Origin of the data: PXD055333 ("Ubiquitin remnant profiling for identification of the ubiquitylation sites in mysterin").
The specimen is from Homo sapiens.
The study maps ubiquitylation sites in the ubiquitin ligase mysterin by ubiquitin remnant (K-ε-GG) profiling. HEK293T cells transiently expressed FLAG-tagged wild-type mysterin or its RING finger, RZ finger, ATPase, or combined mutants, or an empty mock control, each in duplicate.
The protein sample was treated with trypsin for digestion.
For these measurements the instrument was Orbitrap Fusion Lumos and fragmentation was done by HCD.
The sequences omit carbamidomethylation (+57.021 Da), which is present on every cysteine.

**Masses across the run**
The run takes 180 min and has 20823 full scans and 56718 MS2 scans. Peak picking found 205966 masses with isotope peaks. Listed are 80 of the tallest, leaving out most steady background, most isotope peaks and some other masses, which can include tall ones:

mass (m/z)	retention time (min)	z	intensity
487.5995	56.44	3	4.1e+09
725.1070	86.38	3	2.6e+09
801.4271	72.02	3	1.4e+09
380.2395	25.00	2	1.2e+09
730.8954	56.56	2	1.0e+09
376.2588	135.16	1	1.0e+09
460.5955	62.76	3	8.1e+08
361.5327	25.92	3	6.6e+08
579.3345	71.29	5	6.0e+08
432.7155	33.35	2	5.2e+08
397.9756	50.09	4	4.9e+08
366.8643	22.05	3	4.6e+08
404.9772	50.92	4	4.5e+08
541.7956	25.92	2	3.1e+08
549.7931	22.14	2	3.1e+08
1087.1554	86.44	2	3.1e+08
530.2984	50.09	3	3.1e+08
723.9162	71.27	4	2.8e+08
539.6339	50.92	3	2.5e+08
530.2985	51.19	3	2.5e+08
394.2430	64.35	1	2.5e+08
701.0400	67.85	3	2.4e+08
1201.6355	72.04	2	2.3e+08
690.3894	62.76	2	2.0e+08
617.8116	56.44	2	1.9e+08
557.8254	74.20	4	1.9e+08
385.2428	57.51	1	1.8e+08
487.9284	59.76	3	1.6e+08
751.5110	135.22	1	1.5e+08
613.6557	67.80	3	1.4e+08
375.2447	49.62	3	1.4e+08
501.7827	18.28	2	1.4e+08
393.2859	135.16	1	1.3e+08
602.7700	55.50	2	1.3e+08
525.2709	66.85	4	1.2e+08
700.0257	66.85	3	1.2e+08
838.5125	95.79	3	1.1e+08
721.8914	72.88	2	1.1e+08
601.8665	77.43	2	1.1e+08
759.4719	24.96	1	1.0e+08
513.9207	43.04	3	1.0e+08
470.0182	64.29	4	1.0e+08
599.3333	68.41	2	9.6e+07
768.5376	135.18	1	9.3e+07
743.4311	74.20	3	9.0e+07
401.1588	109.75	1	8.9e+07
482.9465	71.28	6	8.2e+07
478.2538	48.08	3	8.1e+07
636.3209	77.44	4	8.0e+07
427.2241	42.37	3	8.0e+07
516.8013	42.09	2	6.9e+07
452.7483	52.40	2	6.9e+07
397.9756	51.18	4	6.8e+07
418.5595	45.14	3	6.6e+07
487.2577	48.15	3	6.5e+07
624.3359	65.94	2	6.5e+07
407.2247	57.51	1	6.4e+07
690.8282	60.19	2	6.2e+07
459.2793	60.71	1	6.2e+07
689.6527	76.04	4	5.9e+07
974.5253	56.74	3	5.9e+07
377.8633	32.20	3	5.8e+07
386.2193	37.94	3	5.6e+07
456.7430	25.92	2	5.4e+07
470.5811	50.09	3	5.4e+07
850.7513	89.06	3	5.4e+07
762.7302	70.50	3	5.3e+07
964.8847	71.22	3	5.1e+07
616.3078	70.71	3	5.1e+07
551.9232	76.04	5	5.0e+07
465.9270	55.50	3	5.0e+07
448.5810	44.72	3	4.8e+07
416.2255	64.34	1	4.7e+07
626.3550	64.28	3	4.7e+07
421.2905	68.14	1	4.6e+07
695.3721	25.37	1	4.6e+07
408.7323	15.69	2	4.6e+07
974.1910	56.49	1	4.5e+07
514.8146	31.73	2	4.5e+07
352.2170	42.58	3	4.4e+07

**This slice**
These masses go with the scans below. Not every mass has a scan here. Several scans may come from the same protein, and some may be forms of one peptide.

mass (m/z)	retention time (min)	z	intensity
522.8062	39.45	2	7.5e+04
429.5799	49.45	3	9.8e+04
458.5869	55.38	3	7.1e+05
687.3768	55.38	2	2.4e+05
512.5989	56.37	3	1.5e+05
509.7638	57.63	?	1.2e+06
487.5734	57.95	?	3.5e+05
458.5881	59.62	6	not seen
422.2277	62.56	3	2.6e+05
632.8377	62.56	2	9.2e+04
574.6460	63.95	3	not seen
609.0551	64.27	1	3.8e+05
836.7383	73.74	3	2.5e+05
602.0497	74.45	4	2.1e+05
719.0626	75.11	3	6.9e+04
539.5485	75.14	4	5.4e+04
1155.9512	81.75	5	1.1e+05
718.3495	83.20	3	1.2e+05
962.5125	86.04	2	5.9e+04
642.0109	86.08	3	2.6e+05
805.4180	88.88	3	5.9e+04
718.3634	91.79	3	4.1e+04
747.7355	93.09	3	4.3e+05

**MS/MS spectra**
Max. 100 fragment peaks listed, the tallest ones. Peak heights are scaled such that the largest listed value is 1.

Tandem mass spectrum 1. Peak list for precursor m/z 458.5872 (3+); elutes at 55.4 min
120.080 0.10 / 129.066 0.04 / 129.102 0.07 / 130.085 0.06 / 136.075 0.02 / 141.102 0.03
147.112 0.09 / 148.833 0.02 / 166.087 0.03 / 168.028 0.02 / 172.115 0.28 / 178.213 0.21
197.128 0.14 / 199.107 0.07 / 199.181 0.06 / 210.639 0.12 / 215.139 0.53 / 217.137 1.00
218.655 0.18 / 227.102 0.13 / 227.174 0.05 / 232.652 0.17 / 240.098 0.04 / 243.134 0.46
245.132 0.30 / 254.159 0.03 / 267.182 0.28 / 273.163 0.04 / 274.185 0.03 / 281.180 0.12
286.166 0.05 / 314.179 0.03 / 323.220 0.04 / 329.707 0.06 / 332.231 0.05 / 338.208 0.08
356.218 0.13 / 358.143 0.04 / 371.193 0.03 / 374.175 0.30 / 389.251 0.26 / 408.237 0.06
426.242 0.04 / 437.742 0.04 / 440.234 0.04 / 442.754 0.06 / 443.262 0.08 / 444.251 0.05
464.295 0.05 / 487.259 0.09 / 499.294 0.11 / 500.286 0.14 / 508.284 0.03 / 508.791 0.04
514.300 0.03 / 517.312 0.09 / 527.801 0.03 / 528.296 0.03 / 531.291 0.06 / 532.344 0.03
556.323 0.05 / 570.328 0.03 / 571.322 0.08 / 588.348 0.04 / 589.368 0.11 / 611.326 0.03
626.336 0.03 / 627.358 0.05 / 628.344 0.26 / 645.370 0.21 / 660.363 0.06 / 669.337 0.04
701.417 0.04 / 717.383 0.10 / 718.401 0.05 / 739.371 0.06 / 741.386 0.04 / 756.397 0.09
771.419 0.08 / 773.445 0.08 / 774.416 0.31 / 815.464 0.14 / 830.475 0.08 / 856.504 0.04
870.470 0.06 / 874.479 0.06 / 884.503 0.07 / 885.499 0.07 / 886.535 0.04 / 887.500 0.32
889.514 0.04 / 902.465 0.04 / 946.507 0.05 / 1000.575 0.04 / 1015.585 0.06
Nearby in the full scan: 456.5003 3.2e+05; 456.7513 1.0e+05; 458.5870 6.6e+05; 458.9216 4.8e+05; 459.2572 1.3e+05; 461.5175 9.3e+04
Rank 1: MLEILEQQK[GG]K
Match confidence: 99%
Could also be: none
From: Uridine 5'-monophosphate synthase (UMPS, P11172)
Ion assignments:
y1-18: 129.102
y1-17: 130.085
y1: 147.112
a2: 217.137
b2: 245.132
LEI-18 internal: 338.208
LEI internal: 356.218
LEQ internal: 371.193
b3: 374.175
y2: 389.251
y6^2: 444.251
b4: 487.259
y3-17: 500.286
y3: 517.312
y4-18: 627.358
y4-17: 628.344
y4: 645.370
y5-18: 756.397
y5: 774.416
y6-17: 870.470
y6: 887.500
y7: 1000.575

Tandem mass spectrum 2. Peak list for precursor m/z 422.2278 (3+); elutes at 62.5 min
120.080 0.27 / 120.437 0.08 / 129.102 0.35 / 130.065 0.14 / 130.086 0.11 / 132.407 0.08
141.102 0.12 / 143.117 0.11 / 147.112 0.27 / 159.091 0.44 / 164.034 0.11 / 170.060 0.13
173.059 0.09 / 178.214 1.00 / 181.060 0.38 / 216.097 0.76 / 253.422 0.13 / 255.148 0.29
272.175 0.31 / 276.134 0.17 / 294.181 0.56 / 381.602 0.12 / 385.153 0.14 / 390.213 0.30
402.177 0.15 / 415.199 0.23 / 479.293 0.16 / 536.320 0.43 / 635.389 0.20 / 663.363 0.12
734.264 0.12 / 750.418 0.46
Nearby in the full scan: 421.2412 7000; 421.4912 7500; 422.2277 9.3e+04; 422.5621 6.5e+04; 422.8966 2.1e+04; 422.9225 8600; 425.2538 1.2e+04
Rank 1: SQWLDVK[GG]FK
Match confidence: 99%
Could also be: none
From: Glutathione S-transferase Mu 3 (GSTM3, P21266)
Ion assignments:
imm. F: 120.080
y1-18: 129.102
y1-17: 130.086
y1: 147.112
imm. W: 159.091
b2: 216.097
y2: 294.181
b3-17: 385.153
K[GG]F internal: 390.213
b3: 402.177
WLD internal: 415.199
y3: 536.320
y4: 635.389
y5: 750.418

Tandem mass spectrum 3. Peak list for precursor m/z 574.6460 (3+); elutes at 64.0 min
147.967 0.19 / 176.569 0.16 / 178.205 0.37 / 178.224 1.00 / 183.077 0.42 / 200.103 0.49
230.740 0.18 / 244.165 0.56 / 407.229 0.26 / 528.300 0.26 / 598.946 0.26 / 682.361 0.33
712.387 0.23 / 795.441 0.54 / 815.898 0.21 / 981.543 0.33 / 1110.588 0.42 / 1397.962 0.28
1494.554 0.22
Rank 1: AQVAK[GG]ESVLQFYPK
Match confidence: 99%
Could also be: none
From: SUMO-activating enzyme subunit 2 (UBA2, Q9UBT2)
Ion assignments:
b2-17: 183.077
b2: 200.103
y2: 244.165
y3: 407.229
y5: 682.361
y11^2: 712.387
y6: 795.441
y8: 981.543
y9: 1110.588

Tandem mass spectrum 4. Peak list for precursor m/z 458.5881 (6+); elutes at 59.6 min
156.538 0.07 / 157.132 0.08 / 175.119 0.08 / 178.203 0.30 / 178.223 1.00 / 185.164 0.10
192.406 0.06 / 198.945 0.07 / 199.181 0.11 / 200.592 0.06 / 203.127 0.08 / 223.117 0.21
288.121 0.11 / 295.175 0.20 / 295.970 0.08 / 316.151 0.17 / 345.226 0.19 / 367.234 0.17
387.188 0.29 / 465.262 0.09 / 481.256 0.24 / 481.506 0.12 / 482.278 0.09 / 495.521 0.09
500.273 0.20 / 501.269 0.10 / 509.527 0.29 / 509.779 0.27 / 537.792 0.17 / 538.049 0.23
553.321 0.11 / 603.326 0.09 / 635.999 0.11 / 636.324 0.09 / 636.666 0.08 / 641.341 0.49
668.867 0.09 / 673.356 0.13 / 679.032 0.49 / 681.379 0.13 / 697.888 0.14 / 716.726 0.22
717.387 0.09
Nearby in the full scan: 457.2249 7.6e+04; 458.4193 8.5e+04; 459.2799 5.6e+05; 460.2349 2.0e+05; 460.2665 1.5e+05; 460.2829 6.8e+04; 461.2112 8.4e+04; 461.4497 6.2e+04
Rank 1: VTDAIVLLDREQGGK[GG]DKLQAHGIR
Match confidence: 55%
Could also be: VTDAIVLLDREQGGKDK[GG]LQAHGIR, 40%
From: Uridine 5'-monophosphate synthase (UMPS, P11172)
Ion assignments, taking the likeliest candidate:
y1: 175.119
TDA internal: 288.121
b3: 316.151
y3: 345.226
b4: 387.188
y12^3: 465.262
y4: 482.278
b5: 500.273
y5: 553.321
y16^3: 641.341
y17^3: 679.032
y6: 681.379
y18^3: 716.726

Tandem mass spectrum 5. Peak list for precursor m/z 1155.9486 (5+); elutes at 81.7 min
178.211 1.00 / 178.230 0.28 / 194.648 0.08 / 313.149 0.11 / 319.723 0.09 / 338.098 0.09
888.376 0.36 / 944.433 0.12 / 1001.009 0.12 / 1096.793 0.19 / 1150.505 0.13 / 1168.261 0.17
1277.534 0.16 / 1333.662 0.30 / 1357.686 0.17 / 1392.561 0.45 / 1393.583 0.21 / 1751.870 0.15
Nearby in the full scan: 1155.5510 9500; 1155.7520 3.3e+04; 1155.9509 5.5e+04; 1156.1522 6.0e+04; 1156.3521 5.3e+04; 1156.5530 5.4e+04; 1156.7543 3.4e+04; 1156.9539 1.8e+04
Rank 1: unassigned

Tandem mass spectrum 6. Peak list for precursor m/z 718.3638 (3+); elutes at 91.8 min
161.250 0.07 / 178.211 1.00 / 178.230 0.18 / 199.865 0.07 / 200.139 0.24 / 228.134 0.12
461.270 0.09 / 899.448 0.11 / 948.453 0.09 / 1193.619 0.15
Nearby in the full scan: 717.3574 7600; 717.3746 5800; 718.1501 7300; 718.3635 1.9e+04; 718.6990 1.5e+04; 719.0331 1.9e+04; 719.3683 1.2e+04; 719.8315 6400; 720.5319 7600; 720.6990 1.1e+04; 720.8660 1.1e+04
Rank 1: NIEPTEYIDDLFK[GG]LNSK
Match confidence: 60%
Could also be: none
From: Rap guanine nucleotide exchange factor 6 (RAPGEF6, Q8TEU7), if the peptide is right
Ion assignments:
a2: 200.139
b2: 228.134
y4: 461.270
y9: 1193.619

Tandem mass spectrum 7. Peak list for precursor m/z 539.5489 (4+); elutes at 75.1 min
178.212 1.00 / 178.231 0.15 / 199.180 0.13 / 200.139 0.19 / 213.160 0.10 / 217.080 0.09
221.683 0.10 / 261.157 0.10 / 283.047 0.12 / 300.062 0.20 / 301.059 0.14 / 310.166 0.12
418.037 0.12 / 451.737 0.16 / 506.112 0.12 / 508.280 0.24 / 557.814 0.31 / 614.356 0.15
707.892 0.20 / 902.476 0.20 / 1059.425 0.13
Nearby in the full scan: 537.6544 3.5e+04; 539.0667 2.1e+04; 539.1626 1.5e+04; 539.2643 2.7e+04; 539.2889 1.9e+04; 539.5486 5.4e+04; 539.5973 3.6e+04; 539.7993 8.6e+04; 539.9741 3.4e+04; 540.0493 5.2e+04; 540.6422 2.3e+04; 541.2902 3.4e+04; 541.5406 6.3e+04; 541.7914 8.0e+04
Rank 1: EGLK[GG]VTDAIVLLDREQGGK
Match confidence: 90%
Could also be: none
From: Uridine 5'-monophosphate synthase (UMPS, P11172)
Ion assignments:
y3: 261.157
y8^2: 451.737
y9^2: 508.280
y10^2: 557.814
y11^2: 614.356
y8: 902.476

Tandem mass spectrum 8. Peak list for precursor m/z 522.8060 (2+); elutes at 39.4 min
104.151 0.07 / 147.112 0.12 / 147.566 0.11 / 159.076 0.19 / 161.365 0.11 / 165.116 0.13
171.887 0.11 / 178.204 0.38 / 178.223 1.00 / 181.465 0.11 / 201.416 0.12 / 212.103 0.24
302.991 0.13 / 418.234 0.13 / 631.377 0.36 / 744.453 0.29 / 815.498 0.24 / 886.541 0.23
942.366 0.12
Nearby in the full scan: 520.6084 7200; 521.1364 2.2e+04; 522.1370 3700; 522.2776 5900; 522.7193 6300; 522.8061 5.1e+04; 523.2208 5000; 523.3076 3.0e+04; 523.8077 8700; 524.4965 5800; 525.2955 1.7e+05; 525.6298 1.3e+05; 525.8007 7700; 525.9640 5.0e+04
Rank 1: ASAALEK[GG]LK
Match confidence: 95%
Could also be: none
From: RAB7A-interacting MON1-CCZ1 complex subunit 1 (RIMOC1, A6NDU8)
Ion assignments:
y1: 147.112
b2: 159.076
b3-18: 212.103
y4: 631.377
y5: 744.453
y6: 815.498
y7: 886.541

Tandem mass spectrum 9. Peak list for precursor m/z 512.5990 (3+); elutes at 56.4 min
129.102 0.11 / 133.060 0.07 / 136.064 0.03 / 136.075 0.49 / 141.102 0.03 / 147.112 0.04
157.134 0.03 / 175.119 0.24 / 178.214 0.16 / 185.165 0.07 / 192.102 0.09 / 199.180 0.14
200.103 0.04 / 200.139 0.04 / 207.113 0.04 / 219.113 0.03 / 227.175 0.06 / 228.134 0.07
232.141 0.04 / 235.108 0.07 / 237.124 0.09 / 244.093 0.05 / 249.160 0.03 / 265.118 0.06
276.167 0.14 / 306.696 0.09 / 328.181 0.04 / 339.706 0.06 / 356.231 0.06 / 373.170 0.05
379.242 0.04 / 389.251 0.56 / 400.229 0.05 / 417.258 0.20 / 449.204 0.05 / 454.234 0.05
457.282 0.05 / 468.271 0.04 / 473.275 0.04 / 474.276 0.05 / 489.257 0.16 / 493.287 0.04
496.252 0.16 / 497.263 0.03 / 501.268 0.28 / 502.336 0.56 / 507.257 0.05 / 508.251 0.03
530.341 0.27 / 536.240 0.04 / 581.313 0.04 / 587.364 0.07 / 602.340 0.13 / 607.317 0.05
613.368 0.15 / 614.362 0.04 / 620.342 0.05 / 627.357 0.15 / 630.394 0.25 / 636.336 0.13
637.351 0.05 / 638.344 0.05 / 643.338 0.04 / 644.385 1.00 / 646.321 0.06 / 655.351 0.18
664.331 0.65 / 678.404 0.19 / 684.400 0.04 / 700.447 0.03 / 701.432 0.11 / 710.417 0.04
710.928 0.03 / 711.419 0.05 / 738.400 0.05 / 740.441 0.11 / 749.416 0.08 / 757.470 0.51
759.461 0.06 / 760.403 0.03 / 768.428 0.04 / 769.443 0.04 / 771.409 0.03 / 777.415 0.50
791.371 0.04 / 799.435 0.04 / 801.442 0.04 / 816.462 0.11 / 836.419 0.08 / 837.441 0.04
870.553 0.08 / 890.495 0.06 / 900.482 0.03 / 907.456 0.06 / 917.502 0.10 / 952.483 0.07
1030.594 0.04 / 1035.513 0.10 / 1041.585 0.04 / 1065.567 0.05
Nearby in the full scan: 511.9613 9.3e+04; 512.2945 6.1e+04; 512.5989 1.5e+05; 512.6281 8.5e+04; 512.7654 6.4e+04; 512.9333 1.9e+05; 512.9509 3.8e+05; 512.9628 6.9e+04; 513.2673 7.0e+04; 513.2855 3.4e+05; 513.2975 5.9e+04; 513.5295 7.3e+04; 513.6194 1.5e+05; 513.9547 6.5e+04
Rank 1: DQQVLDVK[GG]SYAR
Match confidence: 45%
Could also be: none
From: SUMO-activating enzyme subunit 2 (UBA2, Q9UBT2), if the peptide is right
Ion assignments:
imm. Y: 136.075
y1: 175.119
b2: 244.093
y4: 496.252
y10-17^2: 638.344
y7: 952.483
y8: 1065.567

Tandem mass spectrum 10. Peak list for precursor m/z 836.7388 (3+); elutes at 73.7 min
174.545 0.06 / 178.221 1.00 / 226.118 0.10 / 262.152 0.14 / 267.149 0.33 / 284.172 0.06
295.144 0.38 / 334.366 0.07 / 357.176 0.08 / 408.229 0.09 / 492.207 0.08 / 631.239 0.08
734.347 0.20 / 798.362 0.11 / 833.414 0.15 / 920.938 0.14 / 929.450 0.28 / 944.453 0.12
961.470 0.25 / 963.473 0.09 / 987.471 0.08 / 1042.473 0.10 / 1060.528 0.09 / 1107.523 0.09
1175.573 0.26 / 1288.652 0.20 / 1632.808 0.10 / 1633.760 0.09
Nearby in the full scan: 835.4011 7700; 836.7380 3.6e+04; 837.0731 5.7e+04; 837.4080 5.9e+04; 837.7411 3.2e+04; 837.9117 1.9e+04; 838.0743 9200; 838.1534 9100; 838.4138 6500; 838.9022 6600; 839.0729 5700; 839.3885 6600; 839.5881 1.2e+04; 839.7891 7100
Rank 1: FFLQDPQSQELDVQVK[GG]DDSR
Match confidence: 99%
Could also be: none
From: Extended synaptotagmin-1 (ESYT1, Q9BSJ8)
Ion assignments:
PQ internal: 226.118
y2: 262.152
a2: 267.149
b2: 295.144
LQD internal: 357.176
b3: 408.229
y4: 492.207
y5: 734.347
y6: 833.414
y15-17^2: 920.938
y15^2: 929.450
y7-17: 944.453
y7: 961.470
b8: 963.473
y17-17^2: 1042.473
y8: 1060.528
y18^2: 1107.523
y9: 1175.573
y10: 1288.652
y13: 1632.808

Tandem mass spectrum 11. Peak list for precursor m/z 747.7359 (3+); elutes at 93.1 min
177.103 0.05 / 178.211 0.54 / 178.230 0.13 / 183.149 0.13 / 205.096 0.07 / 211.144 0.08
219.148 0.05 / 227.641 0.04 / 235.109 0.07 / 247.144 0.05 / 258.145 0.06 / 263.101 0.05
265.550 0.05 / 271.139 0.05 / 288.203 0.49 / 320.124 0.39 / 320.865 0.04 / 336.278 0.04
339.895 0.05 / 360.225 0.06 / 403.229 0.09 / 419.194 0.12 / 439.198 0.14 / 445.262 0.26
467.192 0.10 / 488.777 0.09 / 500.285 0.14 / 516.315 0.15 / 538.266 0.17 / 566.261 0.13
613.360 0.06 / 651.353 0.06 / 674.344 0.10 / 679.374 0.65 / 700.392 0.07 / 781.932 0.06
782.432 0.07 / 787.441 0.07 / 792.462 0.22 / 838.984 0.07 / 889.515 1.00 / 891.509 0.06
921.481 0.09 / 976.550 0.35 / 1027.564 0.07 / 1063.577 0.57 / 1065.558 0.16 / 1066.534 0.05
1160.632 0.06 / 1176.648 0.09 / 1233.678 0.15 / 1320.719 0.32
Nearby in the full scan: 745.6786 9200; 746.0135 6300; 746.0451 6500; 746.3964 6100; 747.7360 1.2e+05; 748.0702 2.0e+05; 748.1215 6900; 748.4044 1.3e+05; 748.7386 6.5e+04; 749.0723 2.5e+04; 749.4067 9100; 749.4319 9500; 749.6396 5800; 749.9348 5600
Rank 1: FGDFVLK[GG]SGLSSPIYIDLR
Match confidence: 99%
Could also be: none
From: Uridine 5'-monophosphate synthase (UMPS, P11172)
Ion assignments:
a2: 177.103
PI-28 internal: 183.149
b2: 205.096
PI internal: 211.144
FV-28 internal: 219.148
DF-28 internal: 235.109
FV internal: 247.144
SGL internal: 258.145
DF internal: 263.101
y2: 288.203
b3: 320.124
y3: 403.229
GDFV internal: 419.194
a4: 439.198
y7^2: 445.262
b4: 467.192
y8^2: 488.777
LK[GG]SG internal: 500.285
y4: 516.315
a5: 538.266
b5: 566.261
y5: 679.374
y13^2: 781.932
y13^2+i: 782.432
y6: 792.462
y7: 889.515
b7: 921.481
y8: 976.550
y9: 1063.577
y11: 1233.678
y12: 1320.719

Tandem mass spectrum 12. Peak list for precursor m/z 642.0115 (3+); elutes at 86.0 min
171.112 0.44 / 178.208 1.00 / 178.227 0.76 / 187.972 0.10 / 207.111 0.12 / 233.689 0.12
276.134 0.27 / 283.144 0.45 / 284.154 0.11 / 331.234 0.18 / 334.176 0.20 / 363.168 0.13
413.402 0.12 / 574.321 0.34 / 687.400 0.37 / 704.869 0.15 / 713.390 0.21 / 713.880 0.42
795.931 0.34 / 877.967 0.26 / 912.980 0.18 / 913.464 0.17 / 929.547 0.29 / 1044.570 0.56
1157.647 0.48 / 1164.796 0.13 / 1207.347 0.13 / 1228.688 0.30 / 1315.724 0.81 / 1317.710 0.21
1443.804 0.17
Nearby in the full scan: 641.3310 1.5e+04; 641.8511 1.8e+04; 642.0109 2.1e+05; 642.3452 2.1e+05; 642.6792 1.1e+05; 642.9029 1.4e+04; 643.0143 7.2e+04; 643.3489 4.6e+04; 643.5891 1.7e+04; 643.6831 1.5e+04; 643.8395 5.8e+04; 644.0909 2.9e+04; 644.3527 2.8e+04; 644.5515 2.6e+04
Rank 1: VAYFQSALDK[GG]LNEAIK
Match confidence: 99%
Could also be: none
From: Tyrosine-protein phosphatase non-receptor type 23 (PTPN23, Q9H3S7)
Ion assignments:
b2: 171.112
FQ internal: 276.134
y3: 331.234
b3: 334.176
FQS internal: 363.168
y5: 574.321
y6: 687.400
y12-18^2: 713.390
y12-17^2: 713.880
y13^2: 795.931
y15^2: 912.980
y7: 929.547
y8: 1044.570
y9: 1157.647
y10: 1228.688
y11: 1315.724
y12: 1443.804

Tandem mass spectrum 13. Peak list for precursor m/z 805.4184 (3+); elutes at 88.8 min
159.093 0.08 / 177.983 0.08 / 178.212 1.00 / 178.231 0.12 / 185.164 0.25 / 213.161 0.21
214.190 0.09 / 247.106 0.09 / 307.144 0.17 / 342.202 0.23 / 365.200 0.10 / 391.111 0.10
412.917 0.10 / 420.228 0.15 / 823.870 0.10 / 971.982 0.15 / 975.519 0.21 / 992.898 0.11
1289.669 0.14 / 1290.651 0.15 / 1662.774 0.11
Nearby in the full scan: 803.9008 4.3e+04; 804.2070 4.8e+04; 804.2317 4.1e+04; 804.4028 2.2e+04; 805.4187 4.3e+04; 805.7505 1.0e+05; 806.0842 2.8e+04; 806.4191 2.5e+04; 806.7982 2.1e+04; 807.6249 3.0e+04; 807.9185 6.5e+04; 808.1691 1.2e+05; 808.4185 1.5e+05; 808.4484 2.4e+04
Rank 1: VLELQGLGWEGQEAEK[GG]ILCK
Match confidence: 90%
Could also be: none
From: F-box/LRR-repeat protein 12 (FBXL12, Q9NXK8)
Ion assignments:
imm. W: 159.093
a2: 185.164
b2: 213.161
y2: 307.144
b3: 342.202
y3: 420.228
y16-17^2: 971.982
y7: 975.519
y10: 1289.669

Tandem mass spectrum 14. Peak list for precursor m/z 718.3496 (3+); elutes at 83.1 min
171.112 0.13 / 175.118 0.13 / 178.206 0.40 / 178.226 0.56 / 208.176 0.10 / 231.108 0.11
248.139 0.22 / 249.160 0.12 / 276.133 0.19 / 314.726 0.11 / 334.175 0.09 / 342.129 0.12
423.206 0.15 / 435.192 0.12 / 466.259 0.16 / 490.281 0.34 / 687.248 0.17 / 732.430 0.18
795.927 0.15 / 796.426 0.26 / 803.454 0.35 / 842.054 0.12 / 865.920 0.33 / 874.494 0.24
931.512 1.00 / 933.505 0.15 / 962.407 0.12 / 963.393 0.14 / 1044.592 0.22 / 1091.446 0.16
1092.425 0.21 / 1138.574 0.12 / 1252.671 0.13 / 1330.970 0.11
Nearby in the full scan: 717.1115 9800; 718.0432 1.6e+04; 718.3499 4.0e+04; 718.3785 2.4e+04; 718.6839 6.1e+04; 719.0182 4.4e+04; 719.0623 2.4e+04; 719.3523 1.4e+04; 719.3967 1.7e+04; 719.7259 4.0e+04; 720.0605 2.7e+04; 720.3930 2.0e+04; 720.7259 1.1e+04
Rank 1: QFFPTDEDEIGAAK[GG]ALMR
Match confidence: 99%
Could also be: none
From: Prolyl 4-hydroxylase subunit alpha-2 (P4HA2, O15460)
Ion assignments:
IG internal: 171.112
y1: 175.118
a2: 248.139
b2: 276.133
b3: 423.206
y8^2: 466.259
y4: 490.281
PTDEDE internal: 687.248
y5: 732.430
y6: 803.454
y15^2: 865.920
y7: 874.494
y8: 931.512
b8-18: 962.407
y9: 1044.592
b9-18: 1091.446
b9-17: 1092.425

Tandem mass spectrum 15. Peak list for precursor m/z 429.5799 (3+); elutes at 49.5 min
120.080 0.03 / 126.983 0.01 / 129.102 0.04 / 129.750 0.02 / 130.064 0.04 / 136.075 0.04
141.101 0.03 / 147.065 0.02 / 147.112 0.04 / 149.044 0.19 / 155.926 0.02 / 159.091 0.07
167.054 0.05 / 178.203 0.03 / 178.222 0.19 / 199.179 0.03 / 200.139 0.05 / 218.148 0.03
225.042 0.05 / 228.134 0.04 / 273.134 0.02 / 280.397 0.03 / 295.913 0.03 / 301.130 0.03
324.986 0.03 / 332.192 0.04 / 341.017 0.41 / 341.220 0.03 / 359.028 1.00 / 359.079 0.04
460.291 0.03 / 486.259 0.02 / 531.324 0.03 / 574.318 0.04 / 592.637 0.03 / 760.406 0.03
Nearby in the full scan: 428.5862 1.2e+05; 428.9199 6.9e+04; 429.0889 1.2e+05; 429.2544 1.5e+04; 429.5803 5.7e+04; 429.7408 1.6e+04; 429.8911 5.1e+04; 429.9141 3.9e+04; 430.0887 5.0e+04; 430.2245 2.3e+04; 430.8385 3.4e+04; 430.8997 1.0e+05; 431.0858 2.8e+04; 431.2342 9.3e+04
Rank 1: LLNIACAAK[GG]AK
Match confidence: 80%
Could also be: LLNIACAAKAK[GG], 5%
From: Rap guanine nucleotide exchange factor 6 (RAPGEF6, Q8TEU7) (or a close relative)
Ion assignments, taking the likeliest candidate:
y1-18: 129.102
y1: 147.112
a2: 199.179
y2-18: 200.139
y2: 218.148
b3: 341.220
y3: 460.291
y4: 531.324

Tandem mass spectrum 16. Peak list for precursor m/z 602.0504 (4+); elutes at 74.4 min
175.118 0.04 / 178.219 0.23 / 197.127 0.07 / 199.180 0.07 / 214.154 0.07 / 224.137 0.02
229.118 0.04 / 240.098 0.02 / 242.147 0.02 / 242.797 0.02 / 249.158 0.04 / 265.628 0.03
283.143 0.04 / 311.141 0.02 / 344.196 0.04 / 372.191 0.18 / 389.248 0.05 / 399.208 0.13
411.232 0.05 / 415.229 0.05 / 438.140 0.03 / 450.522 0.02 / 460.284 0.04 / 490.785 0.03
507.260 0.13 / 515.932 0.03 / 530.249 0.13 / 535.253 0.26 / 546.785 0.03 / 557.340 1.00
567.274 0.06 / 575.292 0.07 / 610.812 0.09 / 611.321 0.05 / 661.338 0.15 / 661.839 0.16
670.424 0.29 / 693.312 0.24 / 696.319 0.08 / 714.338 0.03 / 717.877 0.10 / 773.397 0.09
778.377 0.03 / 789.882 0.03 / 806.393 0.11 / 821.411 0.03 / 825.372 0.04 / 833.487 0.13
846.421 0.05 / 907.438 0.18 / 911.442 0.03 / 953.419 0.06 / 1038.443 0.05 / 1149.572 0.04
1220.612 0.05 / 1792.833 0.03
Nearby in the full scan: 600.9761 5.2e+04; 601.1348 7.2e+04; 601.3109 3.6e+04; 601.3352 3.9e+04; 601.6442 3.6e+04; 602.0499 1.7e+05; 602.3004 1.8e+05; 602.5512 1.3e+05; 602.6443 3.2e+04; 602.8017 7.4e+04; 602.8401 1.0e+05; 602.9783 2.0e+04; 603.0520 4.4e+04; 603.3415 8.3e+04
Rank 1: QLLDDEEQLTAK[GG]TLYMSHR
Match confidence: 99%
Could also be: none
From: Extended synaptotagmin-1 (ESYT1, Q9BSJ8)
Ion assignments:
y1: 175.118
a2: 214.154
b2-18: 224.137
b2: 242.147
y4^2: 265.628
y3: 399.208
TAK[GG] internal: 415.229
y4: 530.249
b5-18: 567.274
y8^2: 575.292
y9^2: 610.812
y10^2: 661.338
y10^2+i: 661.839
y5: 693.312
b6-18: 696.319
y11^2: 717.877
y12-17^2: 773.397
y6: 806.393
y13^2: 846.421
y7: 907.438
b8-18: 953.419
y8: 1149.572
y9: 1220.612

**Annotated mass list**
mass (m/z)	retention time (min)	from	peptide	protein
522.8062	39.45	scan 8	ASAALEK[GG]LK	RIMOC1
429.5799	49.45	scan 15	LLNIACAAK[GG]AK (site uncertain)	RAPGEF6 (or a close relative)
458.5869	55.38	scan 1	MLEILEQQK[GG]K	UMPS
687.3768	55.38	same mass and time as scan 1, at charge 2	MLEILEQQK[GG]K	UMPS
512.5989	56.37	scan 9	DQQVLDVK[GG]SYAR (only a guess)	UBA2, if the peptide is right
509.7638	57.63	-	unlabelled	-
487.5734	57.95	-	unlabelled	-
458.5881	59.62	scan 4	VTDAIVLLDREQGGK[GG]DKLQAHGIR (site uncertain)	UMPS
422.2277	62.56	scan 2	SQWLDVK[GG]FK	GSTM3
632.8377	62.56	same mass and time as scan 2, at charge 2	SQWLDVK[GG]FK	GSTM3
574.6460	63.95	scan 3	AQVAK[GG]ESVLQFYPK	UBA2
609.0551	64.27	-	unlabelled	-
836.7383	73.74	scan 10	FFLQDPQSQELDVQVK[GG]DDSR	ESYT1
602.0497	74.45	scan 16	QLLDDEEQLTAK[GG]TLYMSHR	ESYT1
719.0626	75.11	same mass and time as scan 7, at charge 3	EGLK[GG]VTDAIVLLDREQGGK	UMPS
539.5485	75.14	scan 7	EGLK[GG]VTDAIVLLDREQGGK	UMPS
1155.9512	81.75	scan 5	unlabelled	-
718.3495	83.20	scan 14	QFFPTDEDEIGAAK[GG]ALMR	P4HA2
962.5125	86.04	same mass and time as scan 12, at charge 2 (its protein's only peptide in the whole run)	VAYFQSALDK[GG]LNEAIK	PTPN23 (rests on one peptide)
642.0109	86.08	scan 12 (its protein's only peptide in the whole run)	VAYFQSALDK[GG]LNEAIK	PTPN23 (rests on one peptide)
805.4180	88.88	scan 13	VLELQGLGWEGQEAEK[GG]ILCK	FBXL12
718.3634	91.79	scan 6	NIEPTEYIDDLFK[GG]LNSK (uncertain)	RAPGEF6, if the peptide is right
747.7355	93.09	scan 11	FGDFVLK[GG]SGLSSPIYIDLR	UMPS

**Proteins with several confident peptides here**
- Scans 1, 4, 7 and 11: 4 peptides of Uridine 5'-monophosphate synthase (UMPS, P11172). These scans cover residues 23-41, 142-169 and 179-188 of its 480 residues.
- Scans 10 and 16: 2 peptides of Extended synaptotagmin-1 (ESYT1, Q9BSJ8). These scans cover residues 107-125 and 531-550 of its 1104 residues.